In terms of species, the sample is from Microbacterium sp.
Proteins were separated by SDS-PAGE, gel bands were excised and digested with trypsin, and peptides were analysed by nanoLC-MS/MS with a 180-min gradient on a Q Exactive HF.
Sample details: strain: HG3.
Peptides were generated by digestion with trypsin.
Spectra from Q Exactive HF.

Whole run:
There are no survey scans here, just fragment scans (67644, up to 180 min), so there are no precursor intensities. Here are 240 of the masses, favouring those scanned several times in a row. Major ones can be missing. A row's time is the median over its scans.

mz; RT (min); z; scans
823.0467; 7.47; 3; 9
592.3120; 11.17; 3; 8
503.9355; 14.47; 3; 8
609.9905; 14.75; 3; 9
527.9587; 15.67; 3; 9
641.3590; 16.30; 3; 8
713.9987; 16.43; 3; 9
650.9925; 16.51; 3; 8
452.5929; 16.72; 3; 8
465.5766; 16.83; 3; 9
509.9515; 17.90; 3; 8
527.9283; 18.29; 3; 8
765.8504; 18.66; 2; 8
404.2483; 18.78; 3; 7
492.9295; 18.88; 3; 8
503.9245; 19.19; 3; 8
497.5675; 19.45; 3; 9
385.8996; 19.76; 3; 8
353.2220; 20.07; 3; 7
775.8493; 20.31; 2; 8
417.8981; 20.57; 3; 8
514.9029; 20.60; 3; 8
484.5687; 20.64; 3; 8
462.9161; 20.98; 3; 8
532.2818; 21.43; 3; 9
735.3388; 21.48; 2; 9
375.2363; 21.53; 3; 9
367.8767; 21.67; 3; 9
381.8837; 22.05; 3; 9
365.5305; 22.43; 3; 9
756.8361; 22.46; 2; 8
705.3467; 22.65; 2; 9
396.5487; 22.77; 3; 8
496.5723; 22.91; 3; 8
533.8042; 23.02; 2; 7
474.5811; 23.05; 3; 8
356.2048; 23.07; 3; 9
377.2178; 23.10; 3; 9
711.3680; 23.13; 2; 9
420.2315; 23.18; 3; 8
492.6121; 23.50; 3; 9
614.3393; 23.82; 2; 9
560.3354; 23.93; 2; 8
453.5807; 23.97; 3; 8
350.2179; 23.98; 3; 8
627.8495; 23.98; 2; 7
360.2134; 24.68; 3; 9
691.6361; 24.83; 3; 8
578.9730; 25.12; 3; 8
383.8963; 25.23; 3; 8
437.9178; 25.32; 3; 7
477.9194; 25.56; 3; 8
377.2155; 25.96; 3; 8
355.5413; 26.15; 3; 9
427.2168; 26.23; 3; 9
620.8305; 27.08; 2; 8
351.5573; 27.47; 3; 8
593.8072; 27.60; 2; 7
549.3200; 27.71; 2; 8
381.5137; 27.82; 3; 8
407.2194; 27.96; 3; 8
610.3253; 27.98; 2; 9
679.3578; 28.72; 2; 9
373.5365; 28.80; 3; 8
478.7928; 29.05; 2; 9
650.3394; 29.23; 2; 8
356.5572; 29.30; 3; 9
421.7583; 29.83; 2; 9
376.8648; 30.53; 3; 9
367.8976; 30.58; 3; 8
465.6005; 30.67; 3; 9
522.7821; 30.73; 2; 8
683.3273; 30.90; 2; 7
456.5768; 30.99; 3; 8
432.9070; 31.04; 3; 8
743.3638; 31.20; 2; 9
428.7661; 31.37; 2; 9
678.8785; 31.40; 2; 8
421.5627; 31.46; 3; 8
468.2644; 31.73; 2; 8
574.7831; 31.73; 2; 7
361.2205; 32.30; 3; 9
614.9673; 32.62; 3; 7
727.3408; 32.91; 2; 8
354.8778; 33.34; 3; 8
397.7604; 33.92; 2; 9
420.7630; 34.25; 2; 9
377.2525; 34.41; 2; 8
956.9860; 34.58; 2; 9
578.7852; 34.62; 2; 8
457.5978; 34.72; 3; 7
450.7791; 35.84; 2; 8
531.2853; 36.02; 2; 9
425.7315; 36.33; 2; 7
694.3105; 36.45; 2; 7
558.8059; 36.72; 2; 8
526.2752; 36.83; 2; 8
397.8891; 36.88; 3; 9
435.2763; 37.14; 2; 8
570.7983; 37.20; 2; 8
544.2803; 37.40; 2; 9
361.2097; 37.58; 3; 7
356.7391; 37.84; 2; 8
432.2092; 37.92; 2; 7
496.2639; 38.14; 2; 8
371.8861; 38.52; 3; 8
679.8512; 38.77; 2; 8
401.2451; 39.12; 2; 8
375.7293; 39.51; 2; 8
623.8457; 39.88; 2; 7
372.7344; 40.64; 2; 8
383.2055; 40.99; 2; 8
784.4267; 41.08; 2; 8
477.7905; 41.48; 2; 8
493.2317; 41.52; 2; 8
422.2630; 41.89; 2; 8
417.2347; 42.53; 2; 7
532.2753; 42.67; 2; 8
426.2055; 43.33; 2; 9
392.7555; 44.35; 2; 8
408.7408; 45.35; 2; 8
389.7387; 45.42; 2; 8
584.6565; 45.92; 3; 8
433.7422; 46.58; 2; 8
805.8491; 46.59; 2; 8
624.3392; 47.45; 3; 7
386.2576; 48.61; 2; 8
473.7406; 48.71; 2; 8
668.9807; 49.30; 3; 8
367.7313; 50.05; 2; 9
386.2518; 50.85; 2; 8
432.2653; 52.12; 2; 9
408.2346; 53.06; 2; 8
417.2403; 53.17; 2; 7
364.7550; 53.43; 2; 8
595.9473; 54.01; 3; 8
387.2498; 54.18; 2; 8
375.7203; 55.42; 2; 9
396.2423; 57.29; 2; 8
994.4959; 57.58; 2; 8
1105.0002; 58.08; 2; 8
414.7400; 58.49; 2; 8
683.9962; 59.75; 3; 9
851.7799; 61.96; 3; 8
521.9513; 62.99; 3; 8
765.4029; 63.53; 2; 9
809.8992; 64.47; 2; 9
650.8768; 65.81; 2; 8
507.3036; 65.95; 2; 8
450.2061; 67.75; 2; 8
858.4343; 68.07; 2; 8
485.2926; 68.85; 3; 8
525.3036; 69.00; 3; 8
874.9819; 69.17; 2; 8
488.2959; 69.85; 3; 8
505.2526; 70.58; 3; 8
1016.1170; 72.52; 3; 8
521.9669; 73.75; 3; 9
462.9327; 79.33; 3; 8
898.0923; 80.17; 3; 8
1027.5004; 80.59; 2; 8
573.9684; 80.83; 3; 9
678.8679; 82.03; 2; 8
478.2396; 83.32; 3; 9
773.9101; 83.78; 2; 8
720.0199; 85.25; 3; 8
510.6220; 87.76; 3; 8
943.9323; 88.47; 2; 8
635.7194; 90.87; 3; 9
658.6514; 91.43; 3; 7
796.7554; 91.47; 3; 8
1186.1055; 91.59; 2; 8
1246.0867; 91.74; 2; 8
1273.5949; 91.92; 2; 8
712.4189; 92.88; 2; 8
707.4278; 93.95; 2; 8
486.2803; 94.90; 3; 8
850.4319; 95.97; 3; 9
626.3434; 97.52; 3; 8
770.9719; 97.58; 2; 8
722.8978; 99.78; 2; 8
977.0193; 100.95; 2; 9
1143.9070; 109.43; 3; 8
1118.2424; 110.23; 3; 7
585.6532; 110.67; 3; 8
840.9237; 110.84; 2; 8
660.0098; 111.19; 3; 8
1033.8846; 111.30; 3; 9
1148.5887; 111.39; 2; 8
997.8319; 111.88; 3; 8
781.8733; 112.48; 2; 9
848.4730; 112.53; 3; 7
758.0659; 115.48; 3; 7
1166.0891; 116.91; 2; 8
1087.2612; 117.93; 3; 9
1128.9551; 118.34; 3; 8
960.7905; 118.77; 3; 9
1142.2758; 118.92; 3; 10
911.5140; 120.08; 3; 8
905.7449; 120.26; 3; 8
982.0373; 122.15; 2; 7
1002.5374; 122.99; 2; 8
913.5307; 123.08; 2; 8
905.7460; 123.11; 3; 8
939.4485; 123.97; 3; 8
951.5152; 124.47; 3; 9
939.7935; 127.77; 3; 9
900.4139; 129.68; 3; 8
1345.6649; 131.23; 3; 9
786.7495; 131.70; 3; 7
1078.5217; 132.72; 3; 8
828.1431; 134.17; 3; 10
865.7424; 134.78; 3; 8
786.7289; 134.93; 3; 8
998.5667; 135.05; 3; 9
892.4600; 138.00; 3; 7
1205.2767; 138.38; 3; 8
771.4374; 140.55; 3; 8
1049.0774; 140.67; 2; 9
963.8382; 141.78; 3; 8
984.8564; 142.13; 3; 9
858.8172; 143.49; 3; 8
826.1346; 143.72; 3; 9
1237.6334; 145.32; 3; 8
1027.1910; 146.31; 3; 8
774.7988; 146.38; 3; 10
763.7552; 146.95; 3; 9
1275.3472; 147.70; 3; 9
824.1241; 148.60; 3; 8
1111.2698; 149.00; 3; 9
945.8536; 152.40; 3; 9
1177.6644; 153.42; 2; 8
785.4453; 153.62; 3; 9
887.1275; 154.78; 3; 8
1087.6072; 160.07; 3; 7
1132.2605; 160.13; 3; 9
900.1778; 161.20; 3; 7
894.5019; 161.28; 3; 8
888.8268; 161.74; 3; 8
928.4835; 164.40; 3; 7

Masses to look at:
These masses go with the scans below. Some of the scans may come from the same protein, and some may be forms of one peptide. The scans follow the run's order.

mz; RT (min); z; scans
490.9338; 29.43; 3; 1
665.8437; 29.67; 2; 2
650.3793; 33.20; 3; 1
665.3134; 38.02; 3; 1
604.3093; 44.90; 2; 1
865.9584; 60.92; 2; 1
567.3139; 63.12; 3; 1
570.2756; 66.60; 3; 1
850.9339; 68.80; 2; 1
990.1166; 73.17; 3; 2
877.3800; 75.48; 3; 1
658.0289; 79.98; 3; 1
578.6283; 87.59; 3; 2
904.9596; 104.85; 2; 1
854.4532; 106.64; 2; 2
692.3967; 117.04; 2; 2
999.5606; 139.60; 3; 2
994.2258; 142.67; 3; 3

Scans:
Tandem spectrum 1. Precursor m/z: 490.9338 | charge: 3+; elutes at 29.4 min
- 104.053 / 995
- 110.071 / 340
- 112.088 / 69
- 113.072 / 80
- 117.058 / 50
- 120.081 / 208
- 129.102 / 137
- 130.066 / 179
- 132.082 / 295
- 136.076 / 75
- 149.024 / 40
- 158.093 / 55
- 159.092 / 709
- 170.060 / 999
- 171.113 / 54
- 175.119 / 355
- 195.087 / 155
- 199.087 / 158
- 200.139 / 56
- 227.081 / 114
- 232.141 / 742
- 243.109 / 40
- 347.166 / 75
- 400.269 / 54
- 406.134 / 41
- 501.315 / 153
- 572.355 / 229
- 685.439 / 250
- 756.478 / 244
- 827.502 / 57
Assigned peaks:
104.05  M immonium
112.09  R-NH3 immonium
158.09  y1-NH3
175.12  y1
243.11  int. GNA
400.27  y3
501.32  y4
572.36  y5
685.44  y6
756.48  y7
Rank 1: GGMGGLGNAALATPKR - 0.90
From: GTPase Obg (obgE, A0AAJ5VDY9, Microbacterium maritypicum)

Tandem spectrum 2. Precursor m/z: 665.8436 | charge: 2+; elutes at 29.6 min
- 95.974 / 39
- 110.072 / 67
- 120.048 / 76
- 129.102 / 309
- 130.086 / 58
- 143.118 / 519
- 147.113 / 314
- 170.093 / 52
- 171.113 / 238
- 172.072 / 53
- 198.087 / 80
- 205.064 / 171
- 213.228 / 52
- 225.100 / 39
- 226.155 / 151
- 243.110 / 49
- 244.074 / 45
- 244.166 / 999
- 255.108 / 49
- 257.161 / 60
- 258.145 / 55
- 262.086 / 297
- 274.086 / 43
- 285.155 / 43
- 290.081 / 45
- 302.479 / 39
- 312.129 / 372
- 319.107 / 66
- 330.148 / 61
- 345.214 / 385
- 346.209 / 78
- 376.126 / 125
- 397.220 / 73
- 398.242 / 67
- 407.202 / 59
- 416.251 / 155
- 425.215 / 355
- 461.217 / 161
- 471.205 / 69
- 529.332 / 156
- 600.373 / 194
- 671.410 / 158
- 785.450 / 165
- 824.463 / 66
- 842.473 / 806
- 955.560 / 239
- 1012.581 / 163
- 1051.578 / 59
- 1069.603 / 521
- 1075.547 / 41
Assigned peaks:
129.10  y1-H2O
130.09  y1-NH3
143.12  int. GL-CO
147.11  y1
171.11  int. GL
172.07  int. GN
198.09  b3-CH4SO
205.06  int. GM(ox)
226.16  y2-H2O
243.11  int. GNA
244.07  b3-H2O
244.17  y2
255.11  b4-CH4SO
262.09  b3
285.16  int. LGN
312.13  b5-CH4SO
319.11  b4
345.21  y3
376.13  b5
398.24  y4-H2O
416.25  y4
425.22  b6-CH4SO
471.21  b6-H2O
529.33  y5
600.37  y6
671.41  y7
785.45  y8
824.46  y9-H2O
842.47  y9
955.56  y10
1012.58  y11
1069.60  y12
Rank 1: GGM(ox)GGLGNAALATPK - 0.99
From: GTPase Obg (obgE, A0AAJ5VDY9, Microbacterium maritypicum)

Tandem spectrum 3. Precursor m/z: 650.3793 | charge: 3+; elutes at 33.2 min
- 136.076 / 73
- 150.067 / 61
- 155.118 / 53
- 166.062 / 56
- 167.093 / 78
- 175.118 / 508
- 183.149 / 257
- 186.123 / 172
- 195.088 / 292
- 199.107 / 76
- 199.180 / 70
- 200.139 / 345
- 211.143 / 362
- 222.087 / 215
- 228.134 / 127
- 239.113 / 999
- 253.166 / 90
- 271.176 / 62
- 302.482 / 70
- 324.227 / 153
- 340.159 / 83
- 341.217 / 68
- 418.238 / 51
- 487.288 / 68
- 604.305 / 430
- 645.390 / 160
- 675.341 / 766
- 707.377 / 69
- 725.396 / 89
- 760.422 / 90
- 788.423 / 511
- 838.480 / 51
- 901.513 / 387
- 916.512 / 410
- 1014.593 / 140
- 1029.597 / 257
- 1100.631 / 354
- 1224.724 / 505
Assigned peaks:
175.12  y1
183.15  int. PL-CO
186.12  int. GK
211.14  int. PL
239.11  b2
324.23  int. PLL
340.16  b3
418.24  y3
604.31  y5
675.34  y6
707.38  b7-H2O
725.40  b7
788.42  y7
901.51  y8
1014.59  y9
1224.72  y11
Rank 1: THTTGKVPLLLIAGEKDR - 0.99
Probably co-isolated: AKAIGVDIGGTGIK (2+, m/z 650.38): b2 200.14, b3 271.18, y7 645.39, y8 760.42, y10 916.51, y11 1029.60, y12 1100.63

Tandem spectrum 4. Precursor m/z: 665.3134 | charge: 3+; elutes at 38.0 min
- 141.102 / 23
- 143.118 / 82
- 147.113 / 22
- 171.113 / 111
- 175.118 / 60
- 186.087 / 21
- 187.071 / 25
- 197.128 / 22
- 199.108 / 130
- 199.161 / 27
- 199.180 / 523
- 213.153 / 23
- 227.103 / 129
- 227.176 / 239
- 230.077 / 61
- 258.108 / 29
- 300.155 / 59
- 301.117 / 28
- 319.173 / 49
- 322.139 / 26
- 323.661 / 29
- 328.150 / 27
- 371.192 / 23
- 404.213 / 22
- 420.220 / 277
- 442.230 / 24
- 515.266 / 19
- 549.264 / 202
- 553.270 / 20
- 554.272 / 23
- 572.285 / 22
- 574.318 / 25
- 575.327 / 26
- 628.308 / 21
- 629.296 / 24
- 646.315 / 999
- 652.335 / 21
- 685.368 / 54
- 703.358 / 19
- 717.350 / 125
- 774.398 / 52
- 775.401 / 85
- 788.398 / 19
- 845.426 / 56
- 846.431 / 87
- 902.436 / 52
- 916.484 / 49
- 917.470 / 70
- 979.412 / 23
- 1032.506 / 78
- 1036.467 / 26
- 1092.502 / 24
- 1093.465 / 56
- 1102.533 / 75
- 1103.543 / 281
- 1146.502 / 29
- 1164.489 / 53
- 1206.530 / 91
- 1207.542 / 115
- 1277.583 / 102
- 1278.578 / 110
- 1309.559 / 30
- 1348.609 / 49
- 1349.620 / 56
Assigned peaks:
143.12  a2
171.11  b2
175.12  y1
186.09  int. GGA
199.11  int. PE-CO
227.10  int. PE
230.08  int. DGG
301.12  int. DGGA
319.17  y3
322.14  int. GYT
323.66  y6++
328.15  int. PET
420.22  y4
549.26  y5
628.31  y6-H2O
629.30  y6-NH3
646.32  y6
685.37  b6
717.35  y7
788.40  y8
902.44  y10
1092.50  b9
1146.50  y12
1206.53  b11
1207.54  b11 iso1
1277.58  b12
1278.58  b12 iso1
1309.56  y13
1348.61  b13
1349.62  b13 iso1
Rank 1: IGYTLHYEDGGAAPETSGR - 0.95
From: DNA primase (dnaG, A0ACD4BBE6, Microbacterium maritypicum)

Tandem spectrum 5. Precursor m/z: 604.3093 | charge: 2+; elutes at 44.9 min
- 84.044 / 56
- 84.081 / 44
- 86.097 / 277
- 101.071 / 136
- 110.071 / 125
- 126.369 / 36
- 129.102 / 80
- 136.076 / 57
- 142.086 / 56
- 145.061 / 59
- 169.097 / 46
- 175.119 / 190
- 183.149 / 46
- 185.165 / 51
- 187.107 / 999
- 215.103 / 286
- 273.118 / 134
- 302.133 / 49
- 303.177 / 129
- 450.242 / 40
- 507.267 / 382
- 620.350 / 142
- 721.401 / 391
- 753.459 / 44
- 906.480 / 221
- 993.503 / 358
Assigned peaks:
84.04  Q-NH3 immonium
86.10  L/I immonium
101.07  Q immonium
145.06  int. SG
175.12  y1
187.11  a2
215.10  b2
273.12  int. SGQ
302.13  b3
303.18  y3
450.24  y4
507.27  y5
620.35  y6
721.40  y7
906.48  y9
993.50  y10
Rank 1: DVSGQTIGFGAR - 0.99
From: DNA primase (dnaG, A0ACD4BBE6, Microbacterium maritypicum)

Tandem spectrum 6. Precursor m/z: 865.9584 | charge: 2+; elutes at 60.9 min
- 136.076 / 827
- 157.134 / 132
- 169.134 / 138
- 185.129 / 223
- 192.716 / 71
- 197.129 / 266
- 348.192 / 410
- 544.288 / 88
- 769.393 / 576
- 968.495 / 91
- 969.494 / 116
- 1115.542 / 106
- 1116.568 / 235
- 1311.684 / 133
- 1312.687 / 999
Assigned peaks:
136.08  Y immonium
157.13  a2
169.13  int. PV-CO
185.13  b2
197.13  int. PV
348.19  b3
544.29  y5
769.39  y7
968.50  y9
969.49  y9 iso1
1311.68  y12
1312.69  y12 iso1
Rank 1: ALYAPVFAQPQPNSAR as its M+1 isotope - 0.90
From: Helix-turn-helix transcriptional regulator (NMQ05_17510, A0ACD4B5K5, Microbacterium maritypicum)

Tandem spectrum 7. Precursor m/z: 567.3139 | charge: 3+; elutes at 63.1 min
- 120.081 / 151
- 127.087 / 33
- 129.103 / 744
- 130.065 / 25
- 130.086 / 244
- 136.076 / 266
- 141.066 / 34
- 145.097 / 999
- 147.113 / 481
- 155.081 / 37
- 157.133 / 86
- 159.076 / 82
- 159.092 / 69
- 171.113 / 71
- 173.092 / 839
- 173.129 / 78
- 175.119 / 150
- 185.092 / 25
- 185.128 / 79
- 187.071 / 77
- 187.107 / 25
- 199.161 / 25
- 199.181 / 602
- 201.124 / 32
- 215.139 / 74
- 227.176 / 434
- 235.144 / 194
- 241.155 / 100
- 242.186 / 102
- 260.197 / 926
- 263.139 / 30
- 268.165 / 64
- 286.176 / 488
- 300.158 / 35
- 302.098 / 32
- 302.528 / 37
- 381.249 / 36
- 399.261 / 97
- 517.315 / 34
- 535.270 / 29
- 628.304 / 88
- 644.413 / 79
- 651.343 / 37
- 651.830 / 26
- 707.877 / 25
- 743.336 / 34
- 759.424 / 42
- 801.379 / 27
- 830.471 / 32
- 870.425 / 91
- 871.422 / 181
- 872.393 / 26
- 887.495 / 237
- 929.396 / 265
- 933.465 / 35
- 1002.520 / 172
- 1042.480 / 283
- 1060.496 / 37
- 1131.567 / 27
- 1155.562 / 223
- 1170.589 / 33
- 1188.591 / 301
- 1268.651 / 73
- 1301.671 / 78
Assigned peaks:
129.10  y1-H2O
130.09  y1-NH3
145.10  a2
147.11  y1
155.08  b2-H2O
157.13  int. AI-CO
159.08  int. GE-CO
171.11  int. LG
173.09  b2
185.13  int. AI
187.07  int. GE
199.18  int. IL-CO
227.18  int. IL
242.19  y2-H2O
260.20  y2
268.17  b3-H2O
286.18  b3
300.16  int. LGE
302.10  int. GED
381.25  b4-H2O
399.26  b4
644.41  y5
651.34  y12++
707.88  y13++
830.47  y7
887.50  y8
1002.52  y9
1131.57  y10
1188.59  y11
1301.67  y12
Rank 1: TAILLGEDGADRLDLK - 0.99
From: TIGR00730 family Rossman fold protein (PWF71_09855, A0AAJ5V9K5, Microbacterium maritypicum)

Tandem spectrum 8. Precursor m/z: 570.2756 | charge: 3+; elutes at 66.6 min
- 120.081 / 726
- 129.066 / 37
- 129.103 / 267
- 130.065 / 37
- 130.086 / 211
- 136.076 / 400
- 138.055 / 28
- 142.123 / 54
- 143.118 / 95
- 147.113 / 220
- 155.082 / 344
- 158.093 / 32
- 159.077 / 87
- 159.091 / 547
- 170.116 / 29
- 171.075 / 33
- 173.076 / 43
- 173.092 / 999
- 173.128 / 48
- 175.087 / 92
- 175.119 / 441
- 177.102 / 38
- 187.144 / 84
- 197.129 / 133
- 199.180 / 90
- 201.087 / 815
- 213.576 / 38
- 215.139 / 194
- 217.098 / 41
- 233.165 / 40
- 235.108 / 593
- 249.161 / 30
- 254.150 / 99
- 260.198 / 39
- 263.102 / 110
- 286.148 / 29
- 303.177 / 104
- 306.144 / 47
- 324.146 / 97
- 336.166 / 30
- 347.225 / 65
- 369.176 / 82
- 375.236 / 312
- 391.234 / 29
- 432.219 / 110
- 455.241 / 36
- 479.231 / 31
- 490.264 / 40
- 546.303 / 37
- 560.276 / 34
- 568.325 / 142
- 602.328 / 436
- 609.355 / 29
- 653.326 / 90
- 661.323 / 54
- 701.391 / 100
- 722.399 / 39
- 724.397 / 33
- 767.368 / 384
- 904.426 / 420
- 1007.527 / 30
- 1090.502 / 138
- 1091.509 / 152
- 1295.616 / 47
Assigned peaks:
120.08  F immonium
136.08  Y immonium
158.09  y1-NH3
159.08  int. TG
159.09  W immonium
173.09  a2
175.12  y1
187.14  int. IT-CO
197.13  int. IT-H2O
201.09  b2
215.14  int. IT
306.14  int. TGF
324.15  int. WH
375.24  y3
490.26  y4
653.33  y5
767.37  y6
904.43  y7
1090.50  y8
1091.51  y8 iso1
Rank 1: AEITGFWHNYDSLR - 0.99
From: TIGR00730 family Rossman fold protein (PWF71_09855, A0AAJ5V9K5, Microbacterium maritypicum)
Probably co-isolated: FLHGLPGVDAVGLEQR (3+, m/z 569.98): y2 303.18, y3 432.22, b4 455.24, b5 568.33, y5 602.33, y6 701.39, b7 722.40, b10 1007.53

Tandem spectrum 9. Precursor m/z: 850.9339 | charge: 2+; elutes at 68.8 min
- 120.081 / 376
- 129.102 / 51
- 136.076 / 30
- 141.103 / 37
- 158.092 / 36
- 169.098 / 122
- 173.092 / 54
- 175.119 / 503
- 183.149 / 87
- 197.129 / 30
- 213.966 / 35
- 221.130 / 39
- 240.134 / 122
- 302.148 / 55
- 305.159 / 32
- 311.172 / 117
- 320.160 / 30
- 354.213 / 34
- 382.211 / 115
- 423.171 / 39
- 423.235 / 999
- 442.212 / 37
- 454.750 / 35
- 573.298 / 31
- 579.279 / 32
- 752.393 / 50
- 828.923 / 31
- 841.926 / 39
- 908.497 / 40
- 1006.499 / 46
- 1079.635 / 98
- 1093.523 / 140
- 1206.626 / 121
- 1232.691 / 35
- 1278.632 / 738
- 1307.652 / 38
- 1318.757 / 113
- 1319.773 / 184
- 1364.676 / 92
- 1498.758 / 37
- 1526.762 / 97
Assigned peaks:
120.08  F immonium
158.09  y1-NH3
173.09  b2
175.12  y1
302.15  b3-H2O
305.16  y2-NH3
320.16  b3
423.24  y3
454.75  y7++
573.30  b6-H2O
752.39  y6
841.93  prec-H2O++
908.50  y7
1006.50  y8-NH3
1093.52  y9-NH3
1278.63  b12
1307.65  y11-NH3
1364.68  y12-NH3
1498.76  a14
1526.76  b14
Rank 1: ATFGTLSDRLTDTFR - 0.90

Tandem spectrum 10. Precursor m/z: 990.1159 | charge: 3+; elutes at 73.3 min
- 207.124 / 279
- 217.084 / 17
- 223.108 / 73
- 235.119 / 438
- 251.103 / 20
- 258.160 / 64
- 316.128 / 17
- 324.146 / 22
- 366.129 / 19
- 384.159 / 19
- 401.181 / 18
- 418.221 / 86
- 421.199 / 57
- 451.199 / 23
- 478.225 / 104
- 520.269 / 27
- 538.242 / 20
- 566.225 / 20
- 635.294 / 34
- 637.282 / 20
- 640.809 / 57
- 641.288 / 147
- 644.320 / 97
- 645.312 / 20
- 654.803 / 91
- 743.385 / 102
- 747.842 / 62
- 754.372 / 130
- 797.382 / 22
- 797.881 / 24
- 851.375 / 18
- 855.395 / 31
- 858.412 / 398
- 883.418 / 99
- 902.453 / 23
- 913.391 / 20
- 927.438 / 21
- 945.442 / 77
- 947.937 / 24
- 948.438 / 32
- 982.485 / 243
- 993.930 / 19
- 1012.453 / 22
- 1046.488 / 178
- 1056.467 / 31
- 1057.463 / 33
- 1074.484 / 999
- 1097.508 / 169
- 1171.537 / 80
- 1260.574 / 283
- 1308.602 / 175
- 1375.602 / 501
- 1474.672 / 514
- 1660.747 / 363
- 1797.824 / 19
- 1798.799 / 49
Assigned peaks:
207.12  int. PH-CO
217.08  int. SE
223.11  int. YS-CO
235.12  int. PH
251.10  int. YS
324.15  int. HW
401.18  int. WVD
418.22  b3
421.20  b7-NH3++
478.23  y4
520.27  int. PHWV
538.24  int. HWVD
635.29  int. PHWVD
641.29  y5
644.32  b5
654.80  b11++
743.39  b6
747.84  b12++
754.37  y6
797.38  b13++
797.88  b13++ iso1
858.41  b7
883.42  y7
927.44  b8-H2O
945.44  b8
947.94  y15++
948.44  y15++ iso1
982.49  y8
993.93  b16++
1012.45  y16++
1046.49  a9
1056.47  b9-H2O
1057.46  b9-NH3
1074.48  b9
1097.51  y9
1171.54  b10
1260.57  y10
1308.60  b11
1375.60  y11
1474.67  y12
1660.75  y13
1797.82  y14
Rank 1: RFNPEVDSEPHWVDYDVELYSTDR - 0.99

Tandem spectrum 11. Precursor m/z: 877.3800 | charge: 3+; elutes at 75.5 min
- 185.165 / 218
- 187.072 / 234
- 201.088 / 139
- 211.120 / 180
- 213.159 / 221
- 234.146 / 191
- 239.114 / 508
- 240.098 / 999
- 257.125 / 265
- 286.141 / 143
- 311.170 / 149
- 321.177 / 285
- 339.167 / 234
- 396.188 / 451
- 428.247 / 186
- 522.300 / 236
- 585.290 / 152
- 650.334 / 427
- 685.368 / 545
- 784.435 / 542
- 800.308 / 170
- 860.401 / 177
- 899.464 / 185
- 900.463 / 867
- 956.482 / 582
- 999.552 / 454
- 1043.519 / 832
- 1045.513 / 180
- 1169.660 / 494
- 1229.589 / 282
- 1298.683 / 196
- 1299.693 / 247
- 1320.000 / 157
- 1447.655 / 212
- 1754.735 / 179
Assigned peaks:
187.07  int. GE
239.11  b2-H2O
240.10  b2-NH3
257.13  b2
339.17  b3-NH3
396.19  b4-NH3
522.30  y4
685.37  y5
784.44  y6
899.46  y7
900.46  y7 iso1
956.48  y8
1043.52  y9
1229.59  y11
Rank 1: QQVGYYHC(cam)FGC(cam)GESGDVYSFLR as its M+1 isotope - 0.90
From: DNA primase (dnaG, A0ACD4BBE6, Microbacterium maritypicum)

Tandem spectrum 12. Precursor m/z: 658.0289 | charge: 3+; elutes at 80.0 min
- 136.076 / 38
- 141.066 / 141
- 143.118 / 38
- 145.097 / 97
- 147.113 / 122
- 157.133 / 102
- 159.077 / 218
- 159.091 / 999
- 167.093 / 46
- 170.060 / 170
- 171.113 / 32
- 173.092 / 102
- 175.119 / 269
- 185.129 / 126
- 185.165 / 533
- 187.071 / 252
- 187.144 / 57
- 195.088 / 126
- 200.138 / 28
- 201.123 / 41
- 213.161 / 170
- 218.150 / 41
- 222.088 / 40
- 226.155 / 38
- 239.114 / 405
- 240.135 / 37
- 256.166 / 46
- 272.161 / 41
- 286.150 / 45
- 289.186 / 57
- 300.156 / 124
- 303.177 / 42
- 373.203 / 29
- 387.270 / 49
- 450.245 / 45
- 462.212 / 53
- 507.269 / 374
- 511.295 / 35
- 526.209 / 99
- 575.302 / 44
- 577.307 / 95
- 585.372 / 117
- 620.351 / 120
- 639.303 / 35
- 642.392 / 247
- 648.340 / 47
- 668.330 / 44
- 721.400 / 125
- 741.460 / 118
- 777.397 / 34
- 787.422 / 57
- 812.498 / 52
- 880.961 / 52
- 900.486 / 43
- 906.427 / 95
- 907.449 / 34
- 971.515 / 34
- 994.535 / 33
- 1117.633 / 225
Against scan 5, the neutral mass is about 764.46 Da heavier. Shared peaks include scan 5's y1, y3, y4, y5, y6 and y7.
Assigned peaks:
159.09  W immonium
175.12  y1
185.17  a2
213.16  b2
272.16  int. TIG
286.15  y3-NH3
303.18  y3
450.25  y4
507.27  y5
620.35  y6
721.40  y7
787.42  y15++
Rank 1: LVWPIRDVSGQTIGFGAR - 0.90
From: DNA primase (dnaG, A0ACD4BBE6, Microbacterium maritypicum)

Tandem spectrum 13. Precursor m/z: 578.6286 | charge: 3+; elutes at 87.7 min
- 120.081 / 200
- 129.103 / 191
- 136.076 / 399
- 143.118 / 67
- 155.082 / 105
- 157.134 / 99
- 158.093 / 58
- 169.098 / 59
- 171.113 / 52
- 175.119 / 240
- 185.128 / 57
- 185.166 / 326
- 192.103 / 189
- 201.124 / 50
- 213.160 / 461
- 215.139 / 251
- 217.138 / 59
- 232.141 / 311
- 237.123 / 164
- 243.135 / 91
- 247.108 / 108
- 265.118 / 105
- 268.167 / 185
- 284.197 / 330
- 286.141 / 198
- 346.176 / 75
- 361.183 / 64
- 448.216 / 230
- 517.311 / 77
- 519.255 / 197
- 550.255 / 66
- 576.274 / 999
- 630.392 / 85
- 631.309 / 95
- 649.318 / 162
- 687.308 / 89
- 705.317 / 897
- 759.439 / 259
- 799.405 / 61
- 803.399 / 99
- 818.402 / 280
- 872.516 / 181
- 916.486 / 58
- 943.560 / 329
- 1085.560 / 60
Assigned peaks:
136.08  Y immonium
143.12  int. VA-CO
155.08  int. PG
158.09  y1-NH3
171.11  int. VA
175.12  y1
201.12  int. TV
215.14  int. IE-CO
232.14  y2
237.12  a2
243.14  int. IE
247.11  b2-H2O
265.12  b2
268.17  int. PGL
286.14  int. VAD
346.18  b3-H2O
361.18  y3
448.22  y4
519.26  y5
550.26  b5
576.27  y6
631.31  b6-H2O
649.32  b6
687.31  y7-H2O
705.32  y7
803.40  b8
818.40  y8
916.49  b9
1085.56  y11
Rank 1: YTVADVPGLIEGASEGR - 0.99
From: GTPase Obg (obgE, A0AAJ5VDY9, Microbacterium maritypicum)
Probably co-isolated: VLAIEILTGAR (2+, m/z 578.36): b2 213.16, b3 284.20, y5 517.31, y6 630.39, y7 759.44, y8 872.52, y9 943.56

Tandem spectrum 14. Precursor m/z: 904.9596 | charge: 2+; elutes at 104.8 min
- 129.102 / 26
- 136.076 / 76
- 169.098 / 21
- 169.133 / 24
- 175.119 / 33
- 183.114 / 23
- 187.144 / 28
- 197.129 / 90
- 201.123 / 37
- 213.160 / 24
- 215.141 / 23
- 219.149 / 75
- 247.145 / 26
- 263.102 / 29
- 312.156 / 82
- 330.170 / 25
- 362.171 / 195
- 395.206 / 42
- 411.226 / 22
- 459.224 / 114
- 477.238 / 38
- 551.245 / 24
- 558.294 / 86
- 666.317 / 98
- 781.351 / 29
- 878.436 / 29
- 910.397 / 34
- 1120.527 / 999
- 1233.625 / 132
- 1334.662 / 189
Assigned peaks:
136.08  Y immonium
175.12  y1
187.14  int. LT-CO
197.13  int. LT-H2O
215.14  int. LT
219.15  a2
247.15  b2
263.10  int. FD
362.17  b3
395.21  y3
477.24  int. FDLT
558.29  b5-H2O
666.32  y6
781.35  y7
910.40  y8
1120.53  y10
1233.63  y11
1334.66  y12
Rank 1: VFDLTLPLEDAAEGYR - 0.99

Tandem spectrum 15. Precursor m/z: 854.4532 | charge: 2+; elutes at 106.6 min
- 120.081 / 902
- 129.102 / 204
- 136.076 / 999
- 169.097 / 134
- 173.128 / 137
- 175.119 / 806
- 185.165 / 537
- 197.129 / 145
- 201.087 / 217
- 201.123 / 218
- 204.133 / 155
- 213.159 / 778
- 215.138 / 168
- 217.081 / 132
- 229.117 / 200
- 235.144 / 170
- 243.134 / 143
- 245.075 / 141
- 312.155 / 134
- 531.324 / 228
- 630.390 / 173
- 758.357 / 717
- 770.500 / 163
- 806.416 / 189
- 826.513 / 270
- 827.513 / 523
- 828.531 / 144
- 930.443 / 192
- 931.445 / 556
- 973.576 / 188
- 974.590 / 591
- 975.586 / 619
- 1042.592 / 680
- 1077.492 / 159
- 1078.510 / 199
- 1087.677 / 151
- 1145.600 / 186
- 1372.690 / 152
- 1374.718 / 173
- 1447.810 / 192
Assigned peaks: no ion series assigned
Rank 1: unidentified

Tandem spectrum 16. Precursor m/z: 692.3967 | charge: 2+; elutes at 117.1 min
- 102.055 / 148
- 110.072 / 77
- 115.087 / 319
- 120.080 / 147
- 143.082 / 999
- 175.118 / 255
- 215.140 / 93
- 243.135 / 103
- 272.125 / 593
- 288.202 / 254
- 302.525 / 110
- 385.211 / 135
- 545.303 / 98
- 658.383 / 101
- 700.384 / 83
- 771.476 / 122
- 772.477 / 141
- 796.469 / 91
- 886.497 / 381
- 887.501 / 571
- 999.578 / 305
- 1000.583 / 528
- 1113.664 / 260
Assigned peaks:
102.06  E immonium
115.09  a2
143.08  b2
175.12  y1
215.14  int. EL-CO
243.14  int. EL
272.13  b3
288.20  y2
385.21  b4
545.30  y4
658.38  y5
771.48  y6
886.50  y7
999.58  y8
Rank 1: AAELLDLLQELR - 0.99

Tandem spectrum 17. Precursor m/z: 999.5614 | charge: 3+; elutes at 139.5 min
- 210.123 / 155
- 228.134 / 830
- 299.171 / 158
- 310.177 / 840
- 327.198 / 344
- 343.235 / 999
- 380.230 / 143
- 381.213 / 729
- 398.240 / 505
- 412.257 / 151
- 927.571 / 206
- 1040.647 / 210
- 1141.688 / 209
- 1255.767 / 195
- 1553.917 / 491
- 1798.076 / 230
Assigned peaks:
210.12  b2-H2O
228.13  b2
299.17  int. GGLA
310.18  b3-NH3
327.20  b3
343.24  y3
380.23  b4-H2O
381.21  b4-NH3
398.24  b4
927.57  y8
1040.65  y9
1141.69  y10
1553.92  y14
1798.08  y16
Rank 1: QVVALAGDGGLAM(ox)MLGELLTLTQNKLPVK - 0.60; or QVVALAGDGGLAMM(ox)LGELLTLTQNKLPVK - 0.30
The peaks do not settle the modification site.

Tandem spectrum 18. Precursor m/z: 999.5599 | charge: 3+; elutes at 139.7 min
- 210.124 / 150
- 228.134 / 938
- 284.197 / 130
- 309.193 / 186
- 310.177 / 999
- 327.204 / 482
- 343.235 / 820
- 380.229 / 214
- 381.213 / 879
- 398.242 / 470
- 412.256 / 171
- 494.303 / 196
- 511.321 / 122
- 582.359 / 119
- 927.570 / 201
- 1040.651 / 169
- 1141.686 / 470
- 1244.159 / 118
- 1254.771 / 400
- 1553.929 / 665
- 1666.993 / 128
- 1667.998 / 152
Assigned peaks:
210.12  b2-H2O
228.13  b2
284.20  y5-NH3++
309.19  b3-H2O
310.18  b3-NH3
327.20  b3
343.24  y3
380.23  b4-H2O
381.21  b4-NH3
398.24  b4
494.30  b5-NH3
511.32  b5
582.36  b6
927.57  y8
1040.65  y9
1141.69  y10
1254.77  y11
1553.93  y14
1666.99  y15
1668.00  y15 iso1
Rank 1: QVVALAGDGGLAM(ox)MLGELLTLTQNKLPVK - 0.50; or QVVALAGDGGLAMM(ox)LGELLTLTQNKLPVK - 0.40
The peaks do not settle the modification site.

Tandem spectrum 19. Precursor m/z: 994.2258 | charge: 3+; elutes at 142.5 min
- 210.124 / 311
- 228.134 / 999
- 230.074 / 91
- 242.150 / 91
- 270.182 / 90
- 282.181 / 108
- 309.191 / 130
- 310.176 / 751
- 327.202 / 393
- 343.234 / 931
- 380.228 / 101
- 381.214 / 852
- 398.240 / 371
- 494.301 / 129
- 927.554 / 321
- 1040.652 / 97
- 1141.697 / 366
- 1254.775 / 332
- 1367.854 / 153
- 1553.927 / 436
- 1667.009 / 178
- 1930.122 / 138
Assigned peaks:
210.12  b2-H2O
228.13  b2
242.15  int. LAG
270.18  int. VVA
309.19  b3-H2O
310.18  b3-NH3
327.20  b3
343.23  y3
380.23  b4-H2O
381.21  b4-NH3
398.24  b4
494.30  b5-NH3
927.55  y8
1040.65  y9
1141.70  y10
1254.78  y11
1367.85  y12
1553.93  y14
1667.01  y15
Rank 1: QVVALAGDGGLAMMLGELLTLTQNKLPVK - 0.90

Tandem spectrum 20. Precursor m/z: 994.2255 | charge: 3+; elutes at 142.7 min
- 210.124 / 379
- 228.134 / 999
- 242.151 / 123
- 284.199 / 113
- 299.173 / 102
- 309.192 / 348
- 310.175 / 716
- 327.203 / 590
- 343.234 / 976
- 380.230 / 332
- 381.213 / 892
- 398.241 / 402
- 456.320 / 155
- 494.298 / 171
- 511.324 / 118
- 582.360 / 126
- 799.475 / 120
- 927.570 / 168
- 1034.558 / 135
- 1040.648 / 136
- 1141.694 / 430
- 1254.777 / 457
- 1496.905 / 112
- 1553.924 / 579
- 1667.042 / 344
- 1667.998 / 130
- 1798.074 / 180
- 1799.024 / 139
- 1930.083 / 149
The same precursor as scan 19 and at about the same time. Recurring here: that scan's b3, b4, y3, y8, y9, y10, y11 and y14.
Assigned peaks:
210.12  b2-H2O
228.13  b2
242.15  int. LAG
284.20  y5-NH3++
299.17  int. GGLA
309.19  b3-H2O
310.18  b3-NH3
327.20  b3
343.23  y3
380.23  b4-H2O
381.21  b4-NH3
398.24  b4
456.32  y4
494.30  b5-NH3
511.32  b5
582.36  b6
927.57  y8
1034.56  b12-H2O
1040.65  y9
1141.69  y10
1254.78  y11
1496.91  y13
1553.92  y14
Rank 1: QVVALAGDGGLAMMLGELLTLTQNKLPVK - 0.99

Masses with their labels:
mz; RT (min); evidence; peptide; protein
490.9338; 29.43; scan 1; GGMGGLGNAALATPKR; obgE
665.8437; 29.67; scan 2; GGM(ox)GGLGNAALATPK; obgE
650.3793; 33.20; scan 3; THTTGKVPLLLIAGEKDR; -
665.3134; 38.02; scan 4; IGYTLHYEDGGAAPETSGR; dnaG
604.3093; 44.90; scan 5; DVSGQTIGFGAR; dnaG
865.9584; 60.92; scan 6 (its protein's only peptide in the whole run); ALYAPVFAQPQPNSAR as its M+1 isotope; Helix-turn-helix transcriptional regulator (A0ACD4B5K5) (rests on one peptide)
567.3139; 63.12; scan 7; TAILLGEDGADRLDLK; TIGR00730 family Rossman fold protein (A0AAJ5V9K5)
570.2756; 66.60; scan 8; AEITGFWHNYDSLR; TIGR00730 family Rossman fold protein (A0AAJ5V9K5)
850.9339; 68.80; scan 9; ATFGTLSDRLTDTFR; -
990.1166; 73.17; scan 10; RFNPEVDSEPHWVDYDVELYSTDR; -
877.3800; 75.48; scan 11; QQVGYYHC(cam)FGC(cam)GESGDVYSFLR as its M+1 isotope; dnaG
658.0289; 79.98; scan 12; LVWPIRDVSGQTIGFGAR; dnaG
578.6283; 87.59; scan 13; YTVADVPGLIEGASEGR; obgE
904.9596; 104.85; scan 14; VFDLTLPLEDAAEGYR; -
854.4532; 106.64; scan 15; unassigned; -
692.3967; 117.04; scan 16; AAELLDLLQELR; -
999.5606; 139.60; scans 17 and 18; QVVALAGDGGLAM(ox)MLGELLTLTQNKLPVK (site uncertain); -
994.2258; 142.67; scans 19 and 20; QVVALAGDGGLAMMLGELLTLTQNKLPVK; -

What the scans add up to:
- Scans 1, 2 and 13: 3 peptides of GTPase Obg (obgE, A0AAJ5VDY9, Microbacterium maritypicum). These scans cover residues 120-135 and 208-224 of its 499 residues.
- Scans 4, 5, 11 and 12: 4 peptides of DNA primase (dnaG, A0ACD4BBE6, Microbacterium maritypicum). These scans cover residues 54-75, 93-111 and 201-218 of its 619 residues.
- Scans 7 and 8: 2 peptides of TIGR00730 family Rossman fold protein (PWF71_09855, A0AAJ5V9K5, Microbacterium maritypicum). These scans cover residues 36-51 and 249-262 of its 346 residues.